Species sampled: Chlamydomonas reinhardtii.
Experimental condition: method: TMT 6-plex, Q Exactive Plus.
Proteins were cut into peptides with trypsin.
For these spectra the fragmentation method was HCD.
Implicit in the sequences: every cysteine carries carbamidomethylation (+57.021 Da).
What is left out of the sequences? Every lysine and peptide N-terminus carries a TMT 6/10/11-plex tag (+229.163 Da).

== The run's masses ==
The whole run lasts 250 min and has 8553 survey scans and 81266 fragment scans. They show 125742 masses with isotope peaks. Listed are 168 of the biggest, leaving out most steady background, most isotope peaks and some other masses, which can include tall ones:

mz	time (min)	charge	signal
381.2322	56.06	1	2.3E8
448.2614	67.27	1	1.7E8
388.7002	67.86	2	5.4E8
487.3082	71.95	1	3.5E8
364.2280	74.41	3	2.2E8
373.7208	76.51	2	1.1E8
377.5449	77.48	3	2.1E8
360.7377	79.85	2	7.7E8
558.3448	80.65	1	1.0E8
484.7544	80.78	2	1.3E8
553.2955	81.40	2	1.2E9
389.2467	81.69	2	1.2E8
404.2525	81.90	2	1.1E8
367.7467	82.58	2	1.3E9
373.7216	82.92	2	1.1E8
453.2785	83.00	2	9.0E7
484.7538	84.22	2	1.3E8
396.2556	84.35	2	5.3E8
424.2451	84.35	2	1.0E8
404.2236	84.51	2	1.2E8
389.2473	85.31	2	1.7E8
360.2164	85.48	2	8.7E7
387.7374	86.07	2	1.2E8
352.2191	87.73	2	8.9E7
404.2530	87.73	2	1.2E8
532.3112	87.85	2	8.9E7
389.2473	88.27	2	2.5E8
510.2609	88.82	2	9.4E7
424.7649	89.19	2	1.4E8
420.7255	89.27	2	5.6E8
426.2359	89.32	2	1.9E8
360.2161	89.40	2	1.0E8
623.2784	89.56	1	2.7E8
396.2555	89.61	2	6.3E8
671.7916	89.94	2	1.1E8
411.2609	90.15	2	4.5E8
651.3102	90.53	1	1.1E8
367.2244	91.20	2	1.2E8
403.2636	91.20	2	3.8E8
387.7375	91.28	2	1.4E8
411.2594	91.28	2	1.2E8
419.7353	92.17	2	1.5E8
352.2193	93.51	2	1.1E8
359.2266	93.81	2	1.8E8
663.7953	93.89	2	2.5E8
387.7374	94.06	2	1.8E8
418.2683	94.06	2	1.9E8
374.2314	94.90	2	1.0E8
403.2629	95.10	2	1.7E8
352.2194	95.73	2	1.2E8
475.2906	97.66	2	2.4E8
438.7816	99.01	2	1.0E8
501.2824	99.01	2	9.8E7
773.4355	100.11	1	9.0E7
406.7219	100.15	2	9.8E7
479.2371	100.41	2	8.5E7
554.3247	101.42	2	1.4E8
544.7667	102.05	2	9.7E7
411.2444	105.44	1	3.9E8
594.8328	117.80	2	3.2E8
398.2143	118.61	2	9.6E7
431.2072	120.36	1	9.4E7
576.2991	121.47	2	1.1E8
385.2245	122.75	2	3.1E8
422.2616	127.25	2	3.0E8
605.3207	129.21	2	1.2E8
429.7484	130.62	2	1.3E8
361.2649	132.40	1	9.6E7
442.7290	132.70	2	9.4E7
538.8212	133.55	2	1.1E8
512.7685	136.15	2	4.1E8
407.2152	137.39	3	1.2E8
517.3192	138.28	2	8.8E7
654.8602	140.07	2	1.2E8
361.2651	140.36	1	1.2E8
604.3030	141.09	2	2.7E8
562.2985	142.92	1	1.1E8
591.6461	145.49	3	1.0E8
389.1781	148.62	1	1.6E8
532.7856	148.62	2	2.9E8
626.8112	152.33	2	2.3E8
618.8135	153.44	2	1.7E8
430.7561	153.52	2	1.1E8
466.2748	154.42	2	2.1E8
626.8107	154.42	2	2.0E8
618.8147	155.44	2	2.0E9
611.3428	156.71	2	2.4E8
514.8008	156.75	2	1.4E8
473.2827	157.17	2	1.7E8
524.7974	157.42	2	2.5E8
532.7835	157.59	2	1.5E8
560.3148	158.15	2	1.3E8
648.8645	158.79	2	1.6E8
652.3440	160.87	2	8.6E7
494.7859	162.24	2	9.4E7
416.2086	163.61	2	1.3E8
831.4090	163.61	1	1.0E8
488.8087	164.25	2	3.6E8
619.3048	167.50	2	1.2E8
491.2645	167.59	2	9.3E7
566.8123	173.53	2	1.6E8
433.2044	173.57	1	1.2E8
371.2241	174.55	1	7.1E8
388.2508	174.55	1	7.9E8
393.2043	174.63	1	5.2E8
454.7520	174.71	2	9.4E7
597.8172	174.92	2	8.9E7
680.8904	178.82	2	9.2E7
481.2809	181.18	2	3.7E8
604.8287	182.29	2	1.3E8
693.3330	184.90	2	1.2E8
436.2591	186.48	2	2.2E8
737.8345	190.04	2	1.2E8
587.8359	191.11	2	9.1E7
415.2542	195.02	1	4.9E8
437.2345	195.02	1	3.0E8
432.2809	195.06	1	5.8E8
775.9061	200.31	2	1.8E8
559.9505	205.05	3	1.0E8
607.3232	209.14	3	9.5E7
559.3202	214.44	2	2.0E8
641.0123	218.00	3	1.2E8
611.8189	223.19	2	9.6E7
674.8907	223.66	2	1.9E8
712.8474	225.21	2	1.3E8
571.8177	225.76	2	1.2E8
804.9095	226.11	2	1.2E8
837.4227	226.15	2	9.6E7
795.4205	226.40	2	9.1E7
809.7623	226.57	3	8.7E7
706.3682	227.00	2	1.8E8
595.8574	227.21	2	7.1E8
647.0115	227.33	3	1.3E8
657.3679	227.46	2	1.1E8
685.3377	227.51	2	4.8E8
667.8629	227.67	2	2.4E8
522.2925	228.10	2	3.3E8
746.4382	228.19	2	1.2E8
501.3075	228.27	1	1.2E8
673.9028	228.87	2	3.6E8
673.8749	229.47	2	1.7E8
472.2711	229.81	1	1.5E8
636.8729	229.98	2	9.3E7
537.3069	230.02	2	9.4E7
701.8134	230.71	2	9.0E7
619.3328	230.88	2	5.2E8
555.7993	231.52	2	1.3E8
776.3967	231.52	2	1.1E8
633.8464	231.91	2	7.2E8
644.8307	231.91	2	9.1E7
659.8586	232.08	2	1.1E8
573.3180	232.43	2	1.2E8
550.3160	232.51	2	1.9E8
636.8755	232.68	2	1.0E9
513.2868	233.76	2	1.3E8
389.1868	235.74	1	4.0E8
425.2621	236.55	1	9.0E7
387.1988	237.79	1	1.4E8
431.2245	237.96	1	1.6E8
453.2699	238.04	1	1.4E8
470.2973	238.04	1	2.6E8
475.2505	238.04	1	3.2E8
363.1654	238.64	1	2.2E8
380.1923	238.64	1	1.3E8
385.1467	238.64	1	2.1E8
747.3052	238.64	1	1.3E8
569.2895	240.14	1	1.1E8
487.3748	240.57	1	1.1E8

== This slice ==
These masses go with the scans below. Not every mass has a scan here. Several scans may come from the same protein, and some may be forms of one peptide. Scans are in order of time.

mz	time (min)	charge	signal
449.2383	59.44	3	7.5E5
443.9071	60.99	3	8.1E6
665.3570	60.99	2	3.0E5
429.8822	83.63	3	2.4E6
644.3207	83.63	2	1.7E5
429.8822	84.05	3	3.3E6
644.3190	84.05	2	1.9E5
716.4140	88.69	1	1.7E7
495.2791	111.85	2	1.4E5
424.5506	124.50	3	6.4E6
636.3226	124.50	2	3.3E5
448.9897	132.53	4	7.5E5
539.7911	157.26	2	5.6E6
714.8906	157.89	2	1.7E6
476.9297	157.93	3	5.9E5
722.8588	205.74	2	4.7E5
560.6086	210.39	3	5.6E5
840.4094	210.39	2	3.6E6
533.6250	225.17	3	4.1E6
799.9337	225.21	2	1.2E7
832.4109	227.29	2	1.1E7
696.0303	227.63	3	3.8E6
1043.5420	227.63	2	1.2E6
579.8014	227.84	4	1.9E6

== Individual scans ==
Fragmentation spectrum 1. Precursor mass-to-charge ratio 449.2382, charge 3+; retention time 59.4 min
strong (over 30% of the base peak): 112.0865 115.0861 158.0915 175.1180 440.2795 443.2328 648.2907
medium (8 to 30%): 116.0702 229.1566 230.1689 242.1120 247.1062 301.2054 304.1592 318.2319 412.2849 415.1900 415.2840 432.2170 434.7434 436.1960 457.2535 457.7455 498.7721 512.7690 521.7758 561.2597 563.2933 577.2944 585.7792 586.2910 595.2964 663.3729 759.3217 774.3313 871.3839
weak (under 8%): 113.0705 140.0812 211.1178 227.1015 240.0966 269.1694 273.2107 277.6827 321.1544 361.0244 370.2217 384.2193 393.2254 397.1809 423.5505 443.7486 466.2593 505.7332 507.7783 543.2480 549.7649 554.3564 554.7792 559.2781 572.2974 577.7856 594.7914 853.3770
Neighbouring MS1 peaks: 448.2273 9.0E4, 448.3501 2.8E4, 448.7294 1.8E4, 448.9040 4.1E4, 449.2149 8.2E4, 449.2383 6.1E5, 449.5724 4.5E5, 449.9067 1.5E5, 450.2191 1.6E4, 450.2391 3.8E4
Candidate: none found

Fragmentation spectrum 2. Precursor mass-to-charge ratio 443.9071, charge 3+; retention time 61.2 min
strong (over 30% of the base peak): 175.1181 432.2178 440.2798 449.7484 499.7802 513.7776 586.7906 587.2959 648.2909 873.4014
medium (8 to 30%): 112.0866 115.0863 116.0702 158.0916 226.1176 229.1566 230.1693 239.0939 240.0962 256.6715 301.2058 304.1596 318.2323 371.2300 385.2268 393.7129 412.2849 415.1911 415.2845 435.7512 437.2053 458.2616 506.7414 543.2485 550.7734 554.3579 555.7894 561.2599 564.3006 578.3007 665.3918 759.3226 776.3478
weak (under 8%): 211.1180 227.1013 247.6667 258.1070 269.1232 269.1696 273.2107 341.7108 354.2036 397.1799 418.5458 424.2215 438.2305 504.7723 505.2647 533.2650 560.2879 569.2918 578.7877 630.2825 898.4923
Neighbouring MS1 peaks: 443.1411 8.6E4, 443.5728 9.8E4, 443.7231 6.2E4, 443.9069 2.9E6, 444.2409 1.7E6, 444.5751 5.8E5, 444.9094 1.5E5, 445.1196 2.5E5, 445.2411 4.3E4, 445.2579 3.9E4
Candidate: ARPQSEQER
Confidence: 0.99
Source protein: Calponin-homology (CH) domain-containing protein (CHLRE_17g704300v5, A0A2K3CP55)
Explained peaks: 175.1181 is y1, 304.1596 is y2, 432.2178 is y3, 561.2599 is y4, 648.2909 is y5, 776.3478 is y6, 873.4014 is y7, 437.2053 is y7++, 301.2058 is b1, 229.1566 is b2++, 554.3579 is b3, 341.7108 is b4++, 385.2268 is b5++, 898.4923 is b6, 449.7484 is b6++, 513.7776 is b7++, 578.3007 is b8++, 158.0916 is y1-NH3, 415.1911 is y3-NH3, 543.2485 is y4-H2O, 630.2825 is y5-H2O, 759.3226 is y6-NH3, 506.7414 is y8-NH3++, 440.2798 is b2-NH3, 269.1696 is b3-NH3++, 665.3918 is b4-NH3, 504.7723 is b7-H2O++, 505.2647 is b7-NH3++, 569.2918 is b8-H2O++, 273.2107 is a1, 438.2305 is precursor-NH3+++, 226.1176 is int PQ, 240.0962 is int EQ-H2O, 258.1070 is int EQ, 112.0866 is immonium R-NH3, 230.1693 is cleaved tag

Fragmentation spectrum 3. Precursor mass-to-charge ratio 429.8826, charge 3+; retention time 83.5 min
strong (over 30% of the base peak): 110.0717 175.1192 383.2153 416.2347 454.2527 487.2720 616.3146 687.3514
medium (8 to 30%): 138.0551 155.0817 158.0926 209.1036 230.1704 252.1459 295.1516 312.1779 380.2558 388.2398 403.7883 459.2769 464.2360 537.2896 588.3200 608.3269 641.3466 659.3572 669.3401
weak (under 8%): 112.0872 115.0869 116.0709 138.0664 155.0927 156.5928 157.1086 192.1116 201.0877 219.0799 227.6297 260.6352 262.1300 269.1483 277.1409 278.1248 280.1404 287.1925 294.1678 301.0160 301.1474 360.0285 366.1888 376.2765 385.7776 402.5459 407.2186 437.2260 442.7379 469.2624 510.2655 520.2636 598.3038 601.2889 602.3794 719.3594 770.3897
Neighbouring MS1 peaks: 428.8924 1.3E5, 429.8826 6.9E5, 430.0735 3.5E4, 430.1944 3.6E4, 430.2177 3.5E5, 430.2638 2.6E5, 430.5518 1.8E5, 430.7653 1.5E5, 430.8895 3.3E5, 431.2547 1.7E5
Candidate: GEAEAM[Oxidation]AAHR
Confidence: 0.99
Source protein: Calponin-homology (CH) domain-containing protein (CHLRE_17g704300v5, A0A2K3CP55)
Explained peaks: 175.1192 is y1, 312.1779 is y2, 156.5928 is y2++, 383.2153 is y3, 192.1116 is y3++, 454.2527 is y4, 227.6297 is y4++, 601.2889 is y5, 301.1474 is y5++, 287.1925 is b1, 416.2347 is b2, 487.2720 is b3, 616.3146 is b4, 687.3514 is b5, 157.1086 is y1-H2O, 158.0926 is y1-NH3, 294.1678 is y2-H2O, 295.1516 is y2-NH3, 366.1888 is y3-NH3, 437.2260 is y4-NH3, 537.2896 is y5-CH4SO, 269.1483 is y5-CH4SO++, 608.3269 is y6-CH4SO, 469.2624 is b3-H2O, 598.3038 is b4-H2O, 669.3401 is b5-H2O, 770.3897 is b6-CH4SO, 388.2398 is a2, 459.2769 is a3, 588.3200 is a4, 659.3572 is a5, 201.0877 is int EA, 209.1036 is int AH, 219.0799 is int AM[Oxidation], 280.1404 is int AAH, 110.0717 is immonium H, 112.0872 is immonium R-NH3, 230.1704 is cleaved tag

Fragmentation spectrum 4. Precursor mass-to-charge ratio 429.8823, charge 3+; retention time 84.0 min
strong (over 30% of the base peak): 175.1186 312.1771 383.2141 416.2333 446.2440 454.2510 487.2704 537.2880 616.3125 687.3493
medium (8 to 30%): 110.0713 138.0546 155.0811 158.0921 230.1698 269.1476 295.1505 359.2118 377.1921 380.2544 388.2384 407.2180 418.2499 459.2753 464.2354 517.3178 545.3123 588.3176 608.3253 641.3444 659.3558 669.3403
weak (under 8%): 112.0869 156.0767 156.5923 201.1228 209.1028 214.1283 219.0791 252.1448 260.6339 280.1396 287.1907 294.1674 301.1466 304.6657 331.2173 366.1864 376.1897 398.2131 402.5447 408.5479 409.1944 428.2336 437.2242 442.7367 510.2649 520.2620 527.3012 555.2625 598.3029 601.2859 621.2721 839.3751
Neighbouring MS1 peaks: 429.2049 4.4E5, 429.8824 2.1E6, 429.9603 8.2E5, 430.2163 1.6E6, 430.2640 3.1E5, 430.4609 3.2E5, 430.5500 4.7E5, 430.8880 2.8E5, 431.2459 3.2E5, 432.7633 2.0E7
Same precursor as scan 3. The peaks in common include scan 3's b5, y1, y2, y2++, y3, y4, y5 and y5++.
Candidate: GEAEAM[Oxidation]AAHR
Confidence: 0.99
Source protein: Calponin-homology (CH) domain-containing protein (CHLRE_17g704300v5, A0A2K3CP55)
Explained peaks: 175.1186 is y1, 312.1771 is y2, 156.5923 is y2++, 383.2141 is y3, 454.2510 is y4, 601.2859 is y5, 301.1466 is y5++, 287.1907 is b1, 416.2333 is b2, 487.2704 is b3, 616.3125 is b4, 687.3493 is b5, 158.0921 is y1-NH3, 294.1674 is y2-H2O, 295.1505 is y2-NH3, 366.1864 is y3-NH3, 437.2242 is y4-NH3, 537.2880 is y5-CH4SO, 269.1476 is y5-CH4SO++, 608.3253 is y6-CH4SO, 598.3029 is b4-H2O, 669.3403 is b5-H2O, 388.2384 is a2, 459.2753 is a3, 588.3176 is a4, 659.3558 is a5, 408.5479 is precursor-CH4SO+++, 209.1028 is int AH, 219.0791 is int AM[Oxidation], 280.1396 is int AAH, 110.0713 is immonium H, 112.0869 is immonium R-NH3, 230.1698 is cleaved tag

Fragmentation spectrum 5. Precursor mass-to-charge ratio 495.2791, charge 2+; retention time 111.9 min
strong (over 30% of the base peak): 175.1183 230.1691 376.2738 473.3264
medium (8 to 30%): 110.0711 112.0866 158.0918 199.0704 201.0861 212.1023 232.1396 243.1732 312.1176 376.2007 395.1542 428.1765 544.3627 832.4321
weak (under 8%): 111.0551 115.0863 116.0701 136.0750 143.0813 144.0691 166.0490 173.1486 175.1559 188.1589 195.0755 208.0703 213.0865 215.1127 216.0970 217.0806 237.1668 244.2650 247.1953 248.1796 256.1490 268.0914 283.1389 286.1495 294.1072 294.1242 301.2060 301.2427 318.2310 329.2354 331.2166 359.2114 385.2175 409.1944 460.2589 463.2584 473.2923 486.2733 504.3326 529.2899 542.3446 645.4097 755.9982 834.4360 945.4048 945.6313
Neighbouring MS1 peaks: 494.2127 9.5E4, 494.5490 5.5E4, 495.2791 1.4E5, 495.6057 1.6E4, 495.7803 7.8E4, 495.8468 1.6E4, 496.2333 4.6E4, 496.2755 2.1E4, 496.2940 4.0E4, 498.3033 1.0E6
Candidate: unknown

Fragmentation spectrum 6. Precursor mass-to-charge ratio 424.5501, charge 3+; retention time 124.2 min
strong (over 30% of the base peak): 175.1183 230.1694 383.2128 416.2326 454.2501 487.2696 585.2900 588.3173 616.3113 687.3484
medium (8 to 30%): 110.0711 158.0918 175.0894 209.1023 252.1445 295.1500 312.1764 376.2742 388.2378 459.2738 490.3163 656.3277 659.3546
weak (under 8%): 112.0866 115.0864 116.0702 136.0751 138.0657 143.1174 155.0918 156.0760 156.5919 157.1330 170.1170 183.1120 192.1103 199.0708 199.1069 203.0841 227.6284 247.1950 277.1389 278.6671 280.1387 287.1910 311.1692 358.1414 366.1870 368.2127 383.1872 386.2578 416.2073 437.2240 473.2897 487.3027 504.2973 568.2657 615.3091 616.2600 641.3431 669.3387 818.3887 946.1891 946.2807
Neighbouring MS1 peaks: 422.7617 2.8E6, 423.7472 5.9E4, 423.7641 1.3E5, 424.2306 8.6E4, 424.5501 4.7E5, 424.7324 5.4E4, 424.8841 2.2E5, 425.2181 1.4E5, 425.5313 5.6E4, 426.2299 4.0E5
Against scan 4, this peptide measures about 16.00 Da lighter. The peaks in common include scan 4's b3, b4, b5, y1, y2, y2++, y3 and y4. Moved by the same mass: scan 4's y5 to 585.2900.
Candidate: GEAEAMAAHR
Confidence: 0.99
Source protein: Calponin-homology (CH) domain-containing protein (CHLRE_17g704300v5, A0A2K3CP55)
Explained peaks: 175.1183 is y1, 312.1764 is y2, 156.5919 is y2++, 383.2128 is y3, 192.1103 is y3++, 454.2501 is y4, 227.6284 is y4++, 585.2900 is y5, 656.3277 is y6, 287.1910 is b1, 416.2326 is b2, 487.2696 is b3, 616.3113 is b4, 687.3484 is b5, 818.3887 is b6, 158.0918 is y1-NH3, 295.1500 is y2-NH3, 366.1870 is y3-NH3, 437.2240 is y4-NH3, 568.2657 is y5-NH3, 669.3387 is b5-H2O, 388.2378 is a2, 459.2738 is a3, 588.3173 is a4, 659.3546 is a5, 175.0894 is int AM-CO, 203.0841 is int AM, 209.1023 is int AH, 280.1387 is int AAH, 110.0711 is immonium H, 112.0866 is immonium R-NH3, 230.1694 is cleaved tag

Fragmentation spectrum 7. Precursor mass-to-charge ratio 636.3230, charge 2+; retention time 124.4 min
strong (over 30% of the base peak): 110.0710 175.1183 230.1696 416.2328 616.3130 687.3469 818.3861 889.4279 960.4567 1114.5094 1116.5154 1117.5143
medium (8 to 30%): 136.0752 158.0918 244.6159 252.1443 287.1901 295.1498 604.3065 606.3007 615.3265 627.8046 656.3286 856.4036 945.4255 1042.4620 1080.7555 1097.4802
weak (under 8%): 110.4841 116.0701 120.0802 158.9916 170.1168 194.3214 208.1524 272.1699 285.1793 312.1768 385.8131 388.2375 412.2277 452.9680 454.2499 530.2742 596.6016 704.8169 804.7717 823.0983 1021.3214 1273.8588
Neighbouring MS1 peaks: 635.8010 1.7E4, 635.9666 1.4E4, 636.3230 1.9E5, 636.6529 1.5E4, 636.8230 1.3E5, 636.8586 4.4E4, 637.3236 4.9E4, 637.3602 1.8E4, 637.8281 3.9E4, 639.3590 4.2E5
Same neutral mass as scan 6, in a different charge state and at about the same time. Recurring here: scan 6's b2, b4, b5, b6, y1, y2, y4 and y6.
Candidate: GEAEAMAAHR
Confidence: 0.99
Source protein: Calponin-homology (CH) domain-containing protein (CHLRE_17g704300v5, A0A2K3CP55)
Explained peaks: 175.1183 is y1, 312.1768 is y2, 454.2499 is y4, 656.3286 is y6, 856.4036 is y8, 287.1901 is b1, 416.2328 is b2, 616.3130 is b4, 687.3469 is b5, 818.3861 is b6, 889.4279 is b7, 960.4567 is b8, 158.0918 is y1-NH3, 295.1498 is y2-NH3, 388.2375 is a2, 627.8046 is precursor-NH3++, 110.0710 is immonium H, 230.1696 is cleaved tag

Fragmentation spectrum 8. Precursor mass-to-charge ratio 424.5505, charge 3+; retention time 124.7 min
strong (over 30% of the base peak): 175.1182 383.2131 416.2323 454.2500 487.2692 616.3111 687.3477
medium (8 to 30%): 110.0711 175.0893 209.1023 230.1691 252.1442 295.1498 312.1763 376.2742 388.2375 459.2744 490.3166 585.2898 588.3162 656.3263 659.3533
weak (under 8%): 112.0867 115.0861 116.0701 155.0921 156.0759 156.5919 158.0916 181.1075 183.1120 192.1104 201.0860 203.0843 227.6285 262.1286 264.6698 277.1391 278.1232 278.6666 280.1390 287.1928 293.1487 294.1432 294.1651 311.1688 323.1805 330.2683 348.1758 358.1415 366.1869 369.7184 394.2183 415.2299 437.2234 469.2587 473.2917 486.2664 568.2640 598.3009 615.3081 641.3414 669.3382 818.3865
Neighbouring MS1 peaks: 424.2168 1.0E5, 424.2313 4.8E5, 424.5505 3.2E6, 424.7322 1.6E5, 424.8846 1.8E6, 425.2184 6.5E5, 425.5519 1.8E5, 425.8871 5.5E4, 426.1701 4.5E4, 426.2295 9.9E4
Same precursor as scan 6. The peaks in common include that scan's y2, y2++, y3, y3++, y4, y4++, y5 and y6.
Candidate: GEAEAMAAHR
Confidence: 0.99
Source protein: Calponin-homology (CH) domain-containing protein (CHLRE_17g704300v5, A0A2K3CP55)
Explained peaks: 175.1182 is y1, 312.1763 is y2, 156.5919 is y2++, 383.2131 is y3, 192.1104 is y3++, 454.2500 is y4, 227.6285 is y4++, 585.2898 is y5, 293.1487 is y5++, 656.3263 is y6, 287.1928 is b1, 416.2323 is b2, 487.2692 is b3, 616.3111 is b4, 687.3477 is b5, 818.3865 is b6, 158.0916 is y1-NH3, 294.1651 is y2-H2O, 295.1498 is y2-NH3, 366.1869 is y3-NH3, 437.2234 is y4-NH3, 568.2640 is y5-NH3, 469.2587 is b3-H2O, 598.3009 is b4-H2O, 669.3382 is b5-H2O, 388.2375 is a2, 459.2744 is a3, 588.3162 is a4, 659.3533 is a5, 175.0893 is int AM-CO, 181.1075 is int AH-CO, 201.0860 is int EA, 203.0843 is int AM, 209.1023 is int AH, 280.1390 is int AAH, 110.0711 is immonium H, 112.0867 is immonium R-NH3, 230.1691 is cleaved tag

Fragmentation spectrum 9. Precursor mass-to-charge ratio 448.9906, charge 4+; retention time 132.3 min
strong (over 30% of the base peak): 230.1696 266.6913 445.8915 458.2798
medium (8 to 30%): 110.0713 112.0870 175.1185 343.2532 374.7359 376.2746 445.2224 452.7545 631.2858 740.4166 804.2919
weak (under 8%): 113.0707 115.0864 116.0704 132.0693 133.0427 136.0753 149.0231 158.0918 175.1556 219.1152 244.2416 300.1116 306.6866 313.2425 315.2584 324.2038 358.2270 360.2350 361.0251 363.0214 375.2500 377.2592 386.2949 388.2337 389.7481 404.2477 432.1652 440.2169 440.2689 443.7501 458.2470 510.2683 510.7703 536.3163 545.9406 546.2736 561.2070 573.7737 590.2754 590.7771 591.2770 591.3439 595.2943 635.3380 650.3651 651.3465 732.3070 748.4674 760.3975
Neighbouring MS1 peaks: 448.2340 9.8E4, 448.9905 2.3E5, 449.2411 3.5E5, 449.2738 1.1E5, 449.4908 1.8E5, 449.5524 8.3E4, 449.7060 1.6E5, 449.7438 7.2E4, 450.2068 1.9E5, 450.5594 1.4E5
Candidate: LDCRDEQDKR
Confidence: 0.99
Source protein: Calponin-homology (CH) domain-containing protein (CHLRE_17g704300v5, A0A2K3CP55)
Explained peaks: 175.1185 is y1, 266.6913 is y2++, 324.2038 is y3++, 388.2337 is y4++, 452.7545 is y5++, 510.2683 is y6++, 445.8915 is y8+++, 343.2532 is b1, 458.2798 is b2, 445.2224 is b5++, 573.7737 is b7++, 631.2858 is b8++, 158.0918 is y1-NH3, 443.7501 is y5-H2O++, 440.2689 is b2-H2O, 315.2584 is a1, 432.1652 is int DCR, 561.2070 is int CRDE, 112.0870 is immonium R-NH3, 133.0427 is immonium C(cam), 230.1696 is cleaved tag

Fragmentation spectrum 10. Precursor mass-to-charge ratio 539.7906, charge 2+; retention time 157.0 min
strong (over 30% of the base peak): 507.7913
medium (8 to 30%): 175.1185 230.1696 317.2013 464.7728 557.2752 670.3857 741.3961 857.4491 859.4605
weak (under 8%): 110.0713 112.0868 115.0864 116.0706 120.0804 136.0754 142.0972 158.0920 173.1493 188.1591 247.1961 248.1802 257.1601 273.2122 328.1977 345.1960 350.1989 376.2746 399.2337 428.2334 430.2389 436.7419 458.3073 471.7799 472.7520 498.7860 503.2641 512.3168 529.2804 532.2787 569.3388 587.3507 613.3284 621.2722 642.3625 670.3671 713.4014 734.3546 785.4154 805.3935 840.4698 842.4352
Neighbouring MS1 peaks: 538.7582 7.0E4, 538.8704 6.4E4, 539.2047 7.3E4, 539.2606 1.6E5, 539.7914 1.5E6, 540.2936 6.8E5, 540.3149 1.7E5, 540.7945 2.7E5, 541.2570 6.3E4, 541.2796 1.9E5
Candidate: DM[Oxidation]ELAVR
Confidence: 0.99
Source protein: Calponin-homology (CH) domain-containing protein (CHLRE_17g704300v5, A0A2K3CP55)
Explained peaks: 175.1185 is y1, 458.3073 is y4, 587.3507 is y5, 345.1960 is b1, 621.2722 is b3, 734.3546 is b4, 805.3935 is b5, 158.0920 is y1-NH3, 257.1601 is y2-NH3, 328.1977 is y3-NH3, 569.3388 is y5-H2O, 670.3857 is y6-CH4SO, 428.2334 is b2-CH4SO, 557.2752 is b3-CH4SO, 741.3961 is b5-CH4SO, 317.2013 is a1, 507.7913 is precursor-CH4SO++, 112.0868 is immonium R-NH3, 230.1696 is cleaved tag

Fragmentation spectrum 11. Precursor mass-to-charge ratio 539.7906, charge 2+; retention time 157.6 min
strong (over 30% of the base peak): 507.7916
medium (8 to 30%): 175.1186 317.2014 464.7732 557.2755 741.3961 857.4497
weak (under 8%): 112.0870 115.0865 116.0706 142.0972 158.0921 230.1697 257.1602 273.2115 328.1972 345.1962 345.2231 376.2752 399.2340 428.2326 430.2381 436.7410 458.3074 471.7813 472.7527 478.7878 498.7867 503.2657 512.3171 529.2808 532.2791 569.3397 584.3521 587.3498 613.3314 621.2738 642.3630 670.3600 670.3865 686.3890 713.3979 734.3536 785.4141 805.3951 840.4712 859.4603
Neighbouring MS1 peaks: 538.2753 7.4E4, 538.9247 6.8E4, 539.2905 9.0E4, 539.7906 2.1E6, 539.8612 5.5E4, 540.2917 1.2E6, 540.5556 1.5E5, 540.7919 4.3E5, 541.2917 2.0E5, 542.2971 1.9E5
The same precursor as scan 10. The peaks in common include that scan's b1, b3, b4, b5, y1, y4 and y5.
Candidate: DM[Oxidation]ELAVR
Confidence: 0.99
Source protein: Calponin-homology (CH) domain-containing protein (CHLRE_17g704300v5, A0A2K3CP55)
Explained peaks: 175.1186 is y1, 345.2231 is y3, 458.3074 is y4, 587.3498 is y5, 345.1962 is b1, 621.2738 is b3, 734.3536 is b4, 805.3951 is b5, 158.0921 is y1-NH3, 257.1602 is y2-NH3, 328.1972 is y3-NH3, 569.3397 is y5-H2O, 670.3865 is y6-CH4SO, 428.2326 is b2-CH4SO, 557.2755 is b3-CH4SO, 670.3600 is b4-CH4SO, 741.3961 is b5-CH4SO, 317.2014 is a1, 507.7916 is precursor-CH4SO++, 112.0870 is immonium R-NH3, 230.1697 is cleaved tag

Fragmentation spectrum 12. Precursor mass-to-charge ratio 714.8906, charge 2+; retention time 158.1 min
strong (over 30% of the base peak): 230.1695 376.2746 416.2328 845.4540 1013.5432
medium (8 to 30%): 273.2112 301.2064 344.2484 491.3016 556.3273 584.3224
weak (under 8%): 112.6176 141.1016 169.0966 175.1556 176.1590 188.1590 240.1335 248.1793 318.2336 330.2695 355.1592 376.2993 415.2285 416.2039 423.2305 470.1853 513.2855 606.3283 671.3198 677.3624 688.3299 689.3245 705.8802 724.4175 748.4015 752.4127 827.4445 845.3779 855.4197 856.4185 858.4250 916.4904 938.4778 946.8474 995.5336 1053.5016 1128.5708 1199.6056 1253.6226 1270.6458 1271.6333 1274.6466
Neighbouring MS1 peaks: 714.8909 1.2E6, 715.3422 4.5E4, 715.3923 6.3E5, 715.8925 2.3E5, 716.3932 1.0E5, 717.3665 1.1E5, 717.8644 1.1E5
Candidate: ADPAPAADDK
Confidence: 0.99
Source protein: Uncharacterized protein (CHLRE_16g680342v5, A0A2K3CVY4)
Explained peaks: 376.2746 is y1, 491.3016 is y2, 606.3283 is y3, 677.3624 is y4, 748.4015 is y5, 845.4540 is y6, 423.2305 is y6++, 916.4904 is y7, 1013.5432 is y8, 1128.5708 is y9, 301.2064 is b1, 416.2328 is b2, 513.2855 is b3, 584.3224 is b4, 752.4127 is b6, 938.4778 is b8, 1053.5016 is b9, 827.4445 is y6-H2O, 995.5336 is y8-H2O, 273.2112 is a1, 556.3273 is a4, 724.4175 is a6, 705.8802 is precursor-H2O++, 141.1016 is int PA-CO, 169.0966 is int PA, 240.1335 is int APA, 355.1592 is int PAAD, 470.1853 is int PAADD, 230.1695 is cleaved tag

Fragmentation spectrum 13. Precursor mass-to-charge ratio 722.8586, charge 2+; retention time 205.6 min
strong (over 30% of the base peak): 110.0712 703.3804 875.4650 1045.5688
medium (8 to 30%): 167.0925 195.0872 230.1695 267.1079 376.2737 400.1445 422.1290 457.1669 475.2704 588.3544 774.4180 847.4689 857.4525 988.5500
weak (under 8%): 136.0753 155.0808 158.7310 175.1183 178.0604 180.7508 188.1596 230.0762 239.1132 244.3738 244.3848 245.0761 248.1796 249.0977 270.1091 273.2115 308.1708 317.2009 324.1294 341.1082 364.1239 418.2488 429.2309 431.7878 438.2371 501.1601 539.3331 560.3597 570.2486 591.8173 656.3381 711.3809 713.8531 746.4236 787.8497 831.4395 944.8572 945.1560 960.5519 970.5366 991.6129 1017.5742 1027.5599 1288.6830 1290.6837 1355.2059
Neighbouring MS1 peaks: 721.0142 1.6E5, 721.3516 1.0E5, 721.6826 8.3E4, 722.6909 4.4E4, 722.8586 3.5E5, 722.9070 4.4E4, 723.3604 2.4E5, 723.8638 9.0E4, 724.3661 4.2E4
Candidate: STGLDATLGHED
Confidence: 0.99
Source protein: Calponin-homology (CH) domain-containing protein (CHLRE_17g704300v5, A0A2K3CP55)
Explained peaks: 400.1445 is y3, 457.1669 is y4, 570.2486 is y5, 317.2009 is b1, 418.2488 is b2, 475.2704 is b3, 588.3544 is b4, 703.3804 is b5, 774.4180 is b6, 875.4650 is b7, 988.5500 is b8, 1045.5688 is b9, 591.8173 is b10++, 656.3381 is b11++, 245.0761 is y2-H2O, 857.4525 is b7-H2O, 970.5366 is b8-H2O, 1027.5599 is b9-H2O, 560.3597 is a4, 746.4236 is a6, 847.4689 is a7, 960.5519 is a8, 1017.5742 is a9, 713.8531 is precursor-H2O++, 167.0925 is int GH-CO, 195.0872 is int GH, 239.1132 is int HE-CO, 249.0977 is int HE-H2O, 267.1079 is int HE, 308.1708 is int LGH, 324.1294 is int GHE, 110.0712 is immonium H, 230.1695 is cleaved tag

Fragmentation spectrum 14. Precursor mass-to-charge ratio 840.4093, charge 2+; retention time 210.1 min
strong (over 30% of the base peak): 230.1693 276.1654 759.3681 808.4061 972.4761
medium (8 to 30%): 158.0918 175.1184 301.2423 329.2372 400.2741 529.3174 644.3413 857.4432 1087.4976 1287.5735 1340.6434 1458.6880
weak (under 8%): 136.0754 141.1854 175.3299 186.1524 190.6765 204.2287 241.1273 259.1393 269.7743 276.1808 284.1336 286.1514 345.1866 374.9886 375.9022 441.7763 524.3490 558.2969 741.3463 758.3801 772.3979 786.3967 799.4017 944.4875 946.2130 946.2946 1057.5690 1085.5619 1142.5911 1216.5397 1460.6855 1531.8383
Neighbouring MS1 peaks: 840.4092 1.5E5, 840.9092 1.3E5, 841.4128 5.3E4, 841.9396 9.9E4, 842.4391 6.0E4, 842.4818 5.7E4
Candidate: VAEDDVNLGM[Oxidation]DTR
Confidence: 0.99
Source protein: Calponin-homology (CH) domain-containing protein (CHLRE_17g704300v5, A0A2K3CP55)
Explained peaks: 175.1184 is y1, 276.1654 is y2, 329.2372 is b1, 400.2741 is b2, 529.3174 is b3, 644.3413 is b4, 759.3681 is b5, 972.4761 is b7, 1085.5619 is b8, 1142.5911 is b9, 158.0918 is y1-NH3, 259.1393 is y2-NH3, 758.3801 is y7-CH4SO, 857.4432 is y8-CH4SO, 1087.4976 is y10-CH4SO, 1216.5397 is y11-CH4SO, 1287.5735 is y12-CH4SO, 1340.6434 is b11-CH4SO, 301.2423 is a1, 944.4875 is a7, 1057.5690 is a8, 808.4061 is precursor-CH4SO++, 230.1693 is cleaved tag

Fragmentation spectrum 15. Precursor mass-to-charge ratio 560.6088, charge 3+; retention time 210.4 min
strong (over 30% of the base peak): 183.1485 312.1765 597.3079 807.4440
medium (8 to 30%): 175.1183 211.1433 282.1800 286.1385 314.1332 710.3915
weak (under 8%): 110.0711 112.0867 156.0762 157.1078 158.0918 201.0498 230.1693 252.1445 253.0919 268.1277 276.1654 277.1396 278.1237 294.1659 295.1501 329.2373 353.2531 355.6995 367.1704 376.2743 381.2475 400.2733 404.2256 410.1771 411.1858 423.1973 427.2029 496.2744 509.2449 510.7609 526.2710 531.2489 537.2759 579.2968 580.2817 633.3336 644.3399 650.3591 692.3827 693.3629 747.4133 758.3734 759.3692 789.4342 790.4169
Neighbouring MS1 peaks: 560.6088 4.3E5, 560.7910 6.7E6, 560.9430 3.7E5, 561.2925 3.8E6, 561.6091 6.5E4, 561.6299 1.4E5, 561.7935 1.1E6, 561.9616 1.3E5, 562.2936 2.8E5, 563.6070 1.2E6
Same neutral mass as scan 14, in a different charge state and at about the same time. Shared peaks include scan 14's b1, b2, b4, b5, y1 and y2.
Candidate: VAEDDVNLGM[Oxidation]DTR
Confidence: 0.90
Source protein: Calponin-homology (CH) domain-containing protein (CHLRE_17g704300v5, A0A2K3CP55)
Explained peaks: 175.1183 is y1, 276.1654 is y2, 329.2373 is b1, 400.2733 is b2, 644.3399 is b4, 759.3692 is b5, 157.1078 is y1-H2O, 158.0918 is y1-NH3, 531.2489 is y5-CH4SO, 758.3734 is y7-CH4SO, 112.0867 is immonium R-NH3, 230.1693 is cleaved tag

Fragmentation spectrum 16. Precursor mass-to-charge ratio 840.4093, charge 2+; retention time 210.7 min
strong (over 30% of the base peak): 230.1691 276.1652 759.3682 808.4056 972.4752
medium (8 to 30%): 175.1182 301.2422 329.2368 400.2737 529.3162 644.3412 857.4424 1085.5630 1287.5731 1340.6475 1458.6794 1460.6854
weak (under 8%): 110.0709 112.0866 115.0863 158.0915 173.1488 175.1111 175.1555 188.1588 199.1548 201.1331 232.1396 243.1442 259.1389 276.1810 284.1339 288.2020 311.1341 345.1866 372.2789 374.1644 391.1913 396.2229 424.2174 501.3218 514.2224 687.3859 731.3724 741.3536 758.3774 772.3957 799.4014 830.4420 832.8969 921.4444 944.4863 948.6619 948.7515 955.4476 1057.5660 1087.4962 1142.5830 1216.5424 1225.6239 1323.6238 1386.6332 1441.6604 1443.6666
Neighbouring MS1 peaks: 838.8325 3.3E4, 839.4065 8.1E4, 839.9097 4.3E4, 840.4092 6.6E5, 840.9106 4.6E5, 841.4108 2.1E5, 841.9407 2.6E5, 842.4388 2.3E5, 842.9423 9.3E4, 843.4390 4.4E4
The same precursor as scan 14. Recurring here: scan 14's b3, b4, b5, b7, b8, b9, y1 and y2.
Candidate: VAEDDVNLGM[Oxidation]DTR
Confidence: 0.99
Source protein: Calponin-homology (CH) domain-containing protein (CHLRE_17g704300v5, A0A2K3CP55)
Explained peaks: 175.1182 is y1, 276.1652 is y2, 391.1913 is y3, 921.4444 is y8, 329.2368 is b1, 400.2737 is b2, 529.3162 is b3, 644.3412 is b4, 759.3682 is b5, 972.4752 is b7, 1085.5630 is b8, 1142.5830 is b9, 158.0915 is y1-NH3, 259.1389 is y2-NH3, 374.1644 is y3-NH3, 758.3774 is y7-CH4SO, 857.4424 is y8-CH4SO, 1087.4962 is y10-CH4SO, 1216.5424 is y11-CH4SO, 1287.5731 is y12-CH4SO, 741.3536 is b5-H2O, 955.4476 is b7-NH3, 1225.6239 is b10-CH4SO, 1340.6475 is b11-CH4SO, 1386.6332 is b11-H2O, 301.2422 is a1, 372.2789 is a2, 501.3218 is a3, 731.3724 is a5, 944.4863 is a7, 1057.5660 is a8, 808.4056 is precursor-CH4SO++, 112.0866 is immonium R-NH3, 230.1691 is cleaved tag

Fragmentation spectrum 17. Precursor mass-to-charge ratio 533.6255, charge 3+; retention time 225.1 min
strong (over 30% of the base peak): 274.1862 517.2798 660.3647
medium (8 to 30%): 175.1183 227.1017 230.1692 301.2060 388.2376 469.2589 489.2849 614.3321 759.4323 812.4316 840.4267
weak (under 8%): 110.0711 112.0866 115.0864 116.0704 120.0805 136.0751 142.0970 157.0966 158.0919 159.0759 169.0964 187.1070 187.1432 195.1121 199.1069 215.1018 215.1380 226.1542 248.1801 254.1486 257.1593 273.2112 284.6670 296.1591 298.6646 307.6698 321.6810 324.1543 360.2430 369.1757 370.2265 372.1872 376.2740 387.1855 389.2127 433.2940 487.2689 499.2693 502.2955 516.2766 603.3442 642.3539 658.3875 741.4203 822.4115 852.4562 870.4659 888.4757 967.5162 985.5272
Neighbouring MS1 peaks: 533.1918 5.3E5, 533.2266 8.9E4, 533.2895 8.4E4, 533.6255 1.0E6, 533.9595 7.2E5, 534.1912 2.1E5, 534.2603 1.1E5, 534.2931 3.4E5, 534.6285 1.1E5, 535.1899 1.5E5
Candidate: ASEPPEVGTIDVR
Confidence: 0.99
Source protein: Calponin-homology (CH) domain-containing protein (CHLRE_17g704300v5, A0A2K3CP55)
Explained peaks: 175.1183 is y1, 274.1862 is y2, 389.2127 is y3, 195.1121 is y3++, 502.2955 is y4, 603.3442 is y5, 660.3647 is y6, 759.4323 is y7, 888.4757 is y8, 985.5272 is y9, 301.2060 is b1, 388.2376 is b2, 517.2798 is b3, 614.3321 is b4, 840.4267 is b6, 158.0919 is y1-NH3, 257.1593 is y2-NH3, 372.1872 is y3-NH3, 642.3539 is y6-H2O, 321.6810 is y6-H2O++, 741.4203 is y7-H2O, 870.4659 is y8-H2O, 967.5162 is y9-H2O, 370.2265 is b2-H2O, 499.2693 is b3-H2O, 822.4115 is b6-H2O, 273.2112 is a1, 360.2430 is a2, 489.2849 is a3, 812.4316 is a6, 157.0966 is int VG, 159.0759 is int GT, 187.1070 is int DV-CO, 187.1432 is int TI-CO, 199.1069 is int EP-CO, 215.1018 is int DV, 215.1380 is int TI, 227.1017 is int EP, 324.1543 is int EPP, 387.1855 is int EVGT, 112.0866 is immonium R-NH3, 230.1692 is cleaved tag

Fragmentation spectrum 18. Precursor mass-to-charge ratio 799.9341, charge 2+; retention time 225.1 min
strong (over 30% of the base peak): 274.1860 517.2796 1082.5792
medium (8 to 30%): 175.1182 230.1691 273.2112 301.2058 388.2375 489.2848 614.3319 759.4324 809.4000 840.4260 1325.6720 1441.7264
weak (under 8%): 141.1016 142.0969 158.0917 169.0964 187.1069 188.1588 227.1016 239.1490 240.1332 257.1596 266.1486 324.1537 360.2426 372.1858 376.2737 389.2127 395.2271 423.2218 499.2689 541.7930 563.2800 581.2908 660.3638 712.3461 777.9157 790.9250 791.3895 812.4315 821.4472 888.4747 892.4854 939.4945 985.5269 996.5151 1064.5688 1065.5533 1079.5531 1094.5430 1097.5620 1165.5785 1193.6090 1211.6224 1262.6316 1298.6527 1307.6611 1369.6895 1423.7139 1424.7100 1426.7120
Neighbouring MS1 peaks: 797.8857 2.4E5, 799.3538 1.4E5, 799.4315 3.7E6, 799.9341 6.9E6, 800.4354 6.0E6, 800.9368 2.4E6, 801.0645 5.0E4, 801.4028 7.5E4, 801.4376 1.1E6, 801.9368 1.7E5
The same neutral mass as scan 17, in a different charge state and at about the same time. Recurring here: that scan's b6, y1, y2, y3, y6, y7, y8 and y9.
Candidate: ASEPPEVGTIDVR
Confidence: 0.99
Source protein: Calponin-homology (CH) domain-containing protein (CHLRE_17g704300v5, A0A2K3CP55)
Explained peaks: 175.1182 is y1, 274.1860 is y2, 389.2127 is y3, 660.3638 is y6, 759.4324 is y7, 888.4747 is y8, 985.5269 is y9, 1082.5792 is y10, 541.7930 is y10++, 1211.6224 is y11, 1298.6527 is y12, 301.2058 is b1, 388.2375 is b2, 517.2796 is b3, 614.3319 is b4, 840.4260 is b6, 939.4945 is b7, 996.5151 is b8, 1097.5620 is b9, 1325.6720 is b11, 158.0917 is y1-NH3, 257.1596 is y2-NH3, 372.1858 is y3-NH3, 1064.5688 is y10-H2O, 1065.5533 is y10-NH3, 1193.6090 is y11-H2O, 499.2689 is b3-H2O, 1079.5531 is b9-H2O, 1307.6611 is b11-H2O, 273.2112 is a1, 360.2426 is a2, 489.2848 is a3, 812.4315 is a6, 790.9250 is precursor-H2O++, 227.1016 is int EP, 324.1537 is int EPP, 423.2218 is int PPEV, 581.2908 is int PPEVGT, 230.1691 is cleaved tag

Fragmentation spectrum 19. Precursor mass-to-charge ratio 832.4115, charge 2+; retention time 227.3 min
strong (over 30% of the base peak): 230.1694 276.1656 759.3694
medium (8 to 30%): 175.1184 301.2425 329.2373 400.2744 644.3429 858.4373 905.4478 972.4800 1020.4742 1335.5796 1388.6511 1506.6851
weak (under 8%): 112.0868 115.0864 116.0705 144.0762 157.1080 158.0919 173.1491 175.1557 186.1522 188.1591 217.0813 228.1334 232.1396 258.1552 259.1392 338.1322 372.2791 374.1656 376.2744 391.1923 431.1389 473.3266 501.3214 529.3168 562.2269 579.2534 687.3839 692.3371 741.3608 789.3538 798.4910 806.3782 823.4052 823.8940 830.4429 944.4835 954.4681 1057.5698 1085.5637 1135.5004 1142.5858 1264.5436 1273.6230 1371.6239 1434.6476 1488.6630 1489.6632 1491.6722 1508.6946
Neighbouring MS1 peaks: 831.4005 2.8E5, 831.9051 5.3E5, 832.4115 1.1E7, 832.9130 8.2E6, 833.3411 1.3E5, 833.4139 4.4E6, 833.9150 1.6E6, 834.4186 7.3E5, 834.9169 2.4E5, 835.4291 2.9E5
Relative to scan 14, the neutral mass is about 16.00 Da lighter. Shared peaks include scan 14's b3, b4, b5, b7, b8, b9, y1 and y2.
Candidate: VAEDDVNLGMDTR
Confidence: 0.99
Source protein: Calponin-homology (CH) domain-containing protein (CHLRE_17g704300v5, A0A2K3CP55)
Explained peaks: 175.1184 is y1, 276.1656 is y2, 391.1923 is y3, 579.2534 is y5, 692.3371 is y6, 806.3782 is y7, 905.4478 is y8, 1020.4742 is y9, 1135.5004 is y10, 1264.5436 is y11, 1335.5796 is y12, 329.2373 is b1, 400.2744 is b2, 529.3168 is b3, 644.3429 is b4, 759.3694 is b5, 858.4373 is b6, 972.4800 is b7, 1085.5637 is b8, 1142.5858 is b9, 1273.6230 is b10, 1388.6511 is b11, 157.1080 is y1-H2O, 158.0919 is y1-NH3, 258.1552 is y2-H2O, 259.1392 is y2-NH3, 374.1656 is y3-NH3, 562.2269 is y5-NH3, 789.3538 is y7-NH3, 741.3608 is b5-H2O, 954.4681 is b7-H2O, 1371.6239 is b11-NH3, 301.2425 is a1, 372.2791 is a2, 501.3214 is a3, 830.4429 is a6, 944.4835 is a7, 1057.5698 is a8, 823.4052 is precursor-H2O++, 823.8940 is precursor-NH3++, 217.0813 is int DT, 228.1334 is int NL, 431.1389 is int AEDD, 112.0868 is immonium R-NH3, 230.1694 is cleaved tag

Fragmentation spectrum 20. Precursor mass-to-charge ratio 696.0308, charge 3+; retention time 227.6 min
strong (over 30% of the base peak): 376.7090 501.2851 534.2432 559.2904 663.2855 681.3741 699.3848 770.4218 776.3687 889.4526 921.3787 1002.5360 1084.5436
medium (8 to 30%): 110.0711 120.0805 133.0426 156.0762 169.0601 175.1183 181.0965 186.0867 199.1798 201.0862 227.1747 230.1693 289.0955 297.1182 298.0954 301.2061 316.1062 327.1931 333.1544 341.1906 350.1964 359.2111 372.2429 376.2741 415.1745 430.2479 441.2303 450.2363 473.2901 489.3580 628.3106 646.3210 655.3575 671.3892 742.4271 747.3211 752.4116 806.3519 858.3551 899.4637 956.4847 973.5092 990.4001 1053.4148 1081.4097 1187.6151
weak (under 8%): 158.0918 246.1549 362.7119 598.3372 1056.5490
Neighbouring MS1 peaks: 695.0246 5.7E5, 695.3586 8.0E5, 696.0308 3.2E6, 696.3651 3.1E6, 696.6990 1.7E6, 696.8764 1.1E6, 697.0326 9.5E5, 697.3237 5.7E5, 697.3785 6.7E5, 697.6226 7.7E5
Candidate: AAEPTAEGQIIIECQAR
Confidence: 0.99
Source protein: Calponin-homology (CH) domain-containing protein (CHLRE_17g704300v5, A0A2K3CP55)
Explained peaks: 175.1183 is y1, 246.1549 is y2, 534.2432 is y4, 663.2855 is y5, 776.3687 is y6, 889.4526 is y7, 1002.5360 is y8, 1187.6151 is y10, 301.2061 is b1, 372.2429 is b2, 501.2851 is b3, 598.3372 is b4, 699.3848 is b5, 770.4218 is b6, 899.4637 is b7, 956.4847 is b8, 1084.5436 is b9, 158.0918 is y1-NH3, 681.3741 is b5-H2O, 752.4116 is b6-H2O, 473.2901 is a3, 671.3892 is a5, 742.4271 is a6, 1056.5490 is a9, 186.0867 is int GQ, 199.1798 is int II-CO, 201.0862 is int AE, 227.1747 is int II, 289.0955 is int CQ, 133.0426 is immonium C(cam), 230.1693 is cleaved tag

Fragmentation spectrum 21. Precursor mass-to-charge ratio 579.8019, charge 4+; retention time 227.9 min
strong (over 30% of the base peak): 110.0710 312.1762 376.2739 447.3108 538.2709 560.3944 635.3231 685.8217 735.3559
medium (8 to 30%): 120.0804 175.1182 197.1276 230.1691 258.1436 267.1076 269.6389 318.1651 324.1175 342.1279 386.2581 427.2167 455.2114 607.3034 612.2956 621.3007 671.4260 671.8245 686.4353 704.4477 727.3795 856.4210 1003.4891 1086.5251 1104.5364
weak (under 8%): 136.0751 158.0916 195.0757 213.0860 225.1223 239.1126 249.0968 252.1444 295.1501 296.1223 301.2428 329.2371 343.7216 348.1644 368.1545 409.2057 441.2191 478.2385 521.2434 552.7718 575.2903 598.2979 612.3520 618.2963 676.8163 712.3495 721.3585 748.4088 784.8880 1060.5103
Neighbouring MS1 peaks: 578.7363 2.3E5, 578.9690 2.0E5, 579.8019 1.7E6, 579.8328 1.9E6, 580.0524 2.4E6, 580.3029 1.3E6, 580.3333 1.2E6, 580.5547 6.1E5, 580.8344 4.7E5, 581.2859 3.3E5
Candidate: VGPEDEFTHEVVLPPEHR
Confidence: 0.99
Source protein: Calponin-homology (CH) domain-containing protein (CHLRE_17g704300v5, A0A2K3CP55)
Explained peaks: 175.1182 is y1, 312.1762 is y2, 441.2191 is y3, 538.2709 is y4, 269.6389 is y4++, 635.3231 is y5, 318.1651 is y5++, 748.4088 is y6, 329.2371 is b1, 386.2581 is b2, 612.3520 is b4, 727.3795 is b5, 856.4210 is b6, 1003.4891 is b7, 1104.5364 is b8, 621.3007 is b9++, 685.8217 is b10++, 735.3559 is b11++, 784.8880 is b12++, 158.0916 is y1-NH3, 295.1501 is y2-NH3, 521.2434 is y4-NH3, 618.2963 is y5-NH3, 1086.5251 is b8-H2O, 612.2956 is b9-H2O++, 676.8163 is b10-H2O++, 301.2428 is a1, 575.2903 is precursor-H2O++++, 239.1126 is int TH, 249.0968 is int HE-H2O, 267.1076 is int HE, 324.1175 is int PED-H2O, 342.1279 is int PED, 368.1545 is int THE, 110.0710 is immonium H, 120.0804 is immonium F, 230.1691 is cleaved tag

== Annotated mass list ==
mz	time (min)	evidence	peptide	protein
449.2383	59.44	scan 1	unknown	-
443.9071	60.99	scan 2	ARPQSEQER	Calponin-homology (CH) domain-containing protein (A0A2K3CP55)
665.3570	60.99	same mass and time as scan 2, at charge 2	ARPQSEQER	Calponin-homology (CH) domain-containing protein (A0A2K3CP55)
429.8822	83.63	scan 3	GEAEAM[Oxidation]AAHR	Calponin-homology (CH) domain-containing protein (A0A2K3CP55)
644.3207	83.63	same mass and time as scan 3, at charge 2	GEAEAM[Oxidation]AAHR	Calponin-homology (CH) domain-containing protein (A0A2K3CP55)
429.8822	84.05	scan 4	GEAEAM[Oxidation]AAHR	Calponin-homology (CH) domain-containing protein (A0A2K3CP55)
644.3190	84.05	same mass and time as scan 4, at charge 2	GEAEAM[Oxidation]AAHR	Calponin-homology (CH) domain-containing protein (A0A2K3CP55)
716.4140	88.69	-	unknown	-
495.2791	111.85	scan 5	unknown	-
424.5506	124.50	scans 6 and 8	GEAEAMAAHR	Calponin-homology (CH) domain-containing protein (A0A2K3CP55)
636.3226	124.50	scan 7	GEAEAMAAHR	Calponin-homology (CH) domain-containing protein (A0A2K3CP55)
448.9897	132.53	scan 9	LDCRDEQDKR	Calponin-homology (CH) domain-containing protein (A0A2K3CP55)
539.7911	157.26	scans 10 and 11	DM[Oxidation]ELAVR	Calponin-homology (CH) domain-containing protein (A0A2K3CP55)
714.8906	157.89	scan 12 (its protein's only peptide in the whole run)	ADPAPAADDK	Uncharacterized protein (A0A2K3CVY4) (rests on one peptide)
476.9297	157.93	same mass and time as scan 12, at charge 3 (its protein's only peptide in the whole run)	ADPAPAADDK	Uncharacterized protein (A0A2K3CVY4) (rests on one peptide)
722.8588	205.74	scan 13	STGLDATLGHED	Calponin-homology (CH) domain-containing protein (A0A2K3CP55)
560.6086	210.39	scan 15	VAEDDVNLGM[Oxidation]DTR	Calponin-homology (CH) domain-containing protein (A0A2K3CP55)
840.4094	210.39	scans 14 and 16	VAEDDVNLGM[Oxidation]DTR	Calponin-homology (CH) domain-containing protein (A0A2K3CP55)
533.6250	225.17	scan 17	ASEPPEVGTIDVR	Calponin-homology (CH) domain-containing protein (A0A2K3CP55)
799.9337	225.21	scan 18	ASEPPEVGTIDVR	Calponin-homology (CH) domain-containing protein (A0A2K3CP55)
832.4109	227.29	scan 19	VAEDDVNLGMDTR	Calponin-homology (CH) domain-containing protein (A0A2K3CP55)
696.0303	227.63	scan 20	AAEPTAEGQIIIECQAR	Calponin-homology (CH) domain-containing protein (A0A2K3CP55)
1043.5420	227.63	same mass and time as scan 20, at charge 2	AAEPTAEGQIIIECQAR	Calponin-homology (CH) domain-containing protein (A0A2K3CP55)
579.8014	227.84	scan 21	VGPEDEFTHEVVLPPEHR	Calponin-homology (CH) domain-containing protein (A0A2K3CP55)

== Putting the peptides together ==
- Scans 2, 3, 4, 6, 7, 8, 9, 10, 11, 13, 14, 15, 16, 17, 18, 19, 20 and 21: 9 peptides of Calponin-homology (CH) domain-containing protein (CHLRE_17g704300v5, A0A2K3CP55). These scans cover residues 544-553, 576-588, 635-643, 1632-1641, 1859-1870, 2202-2218, 2296-2308, 2328-2334 and 2684-2701 of its 2939 residues.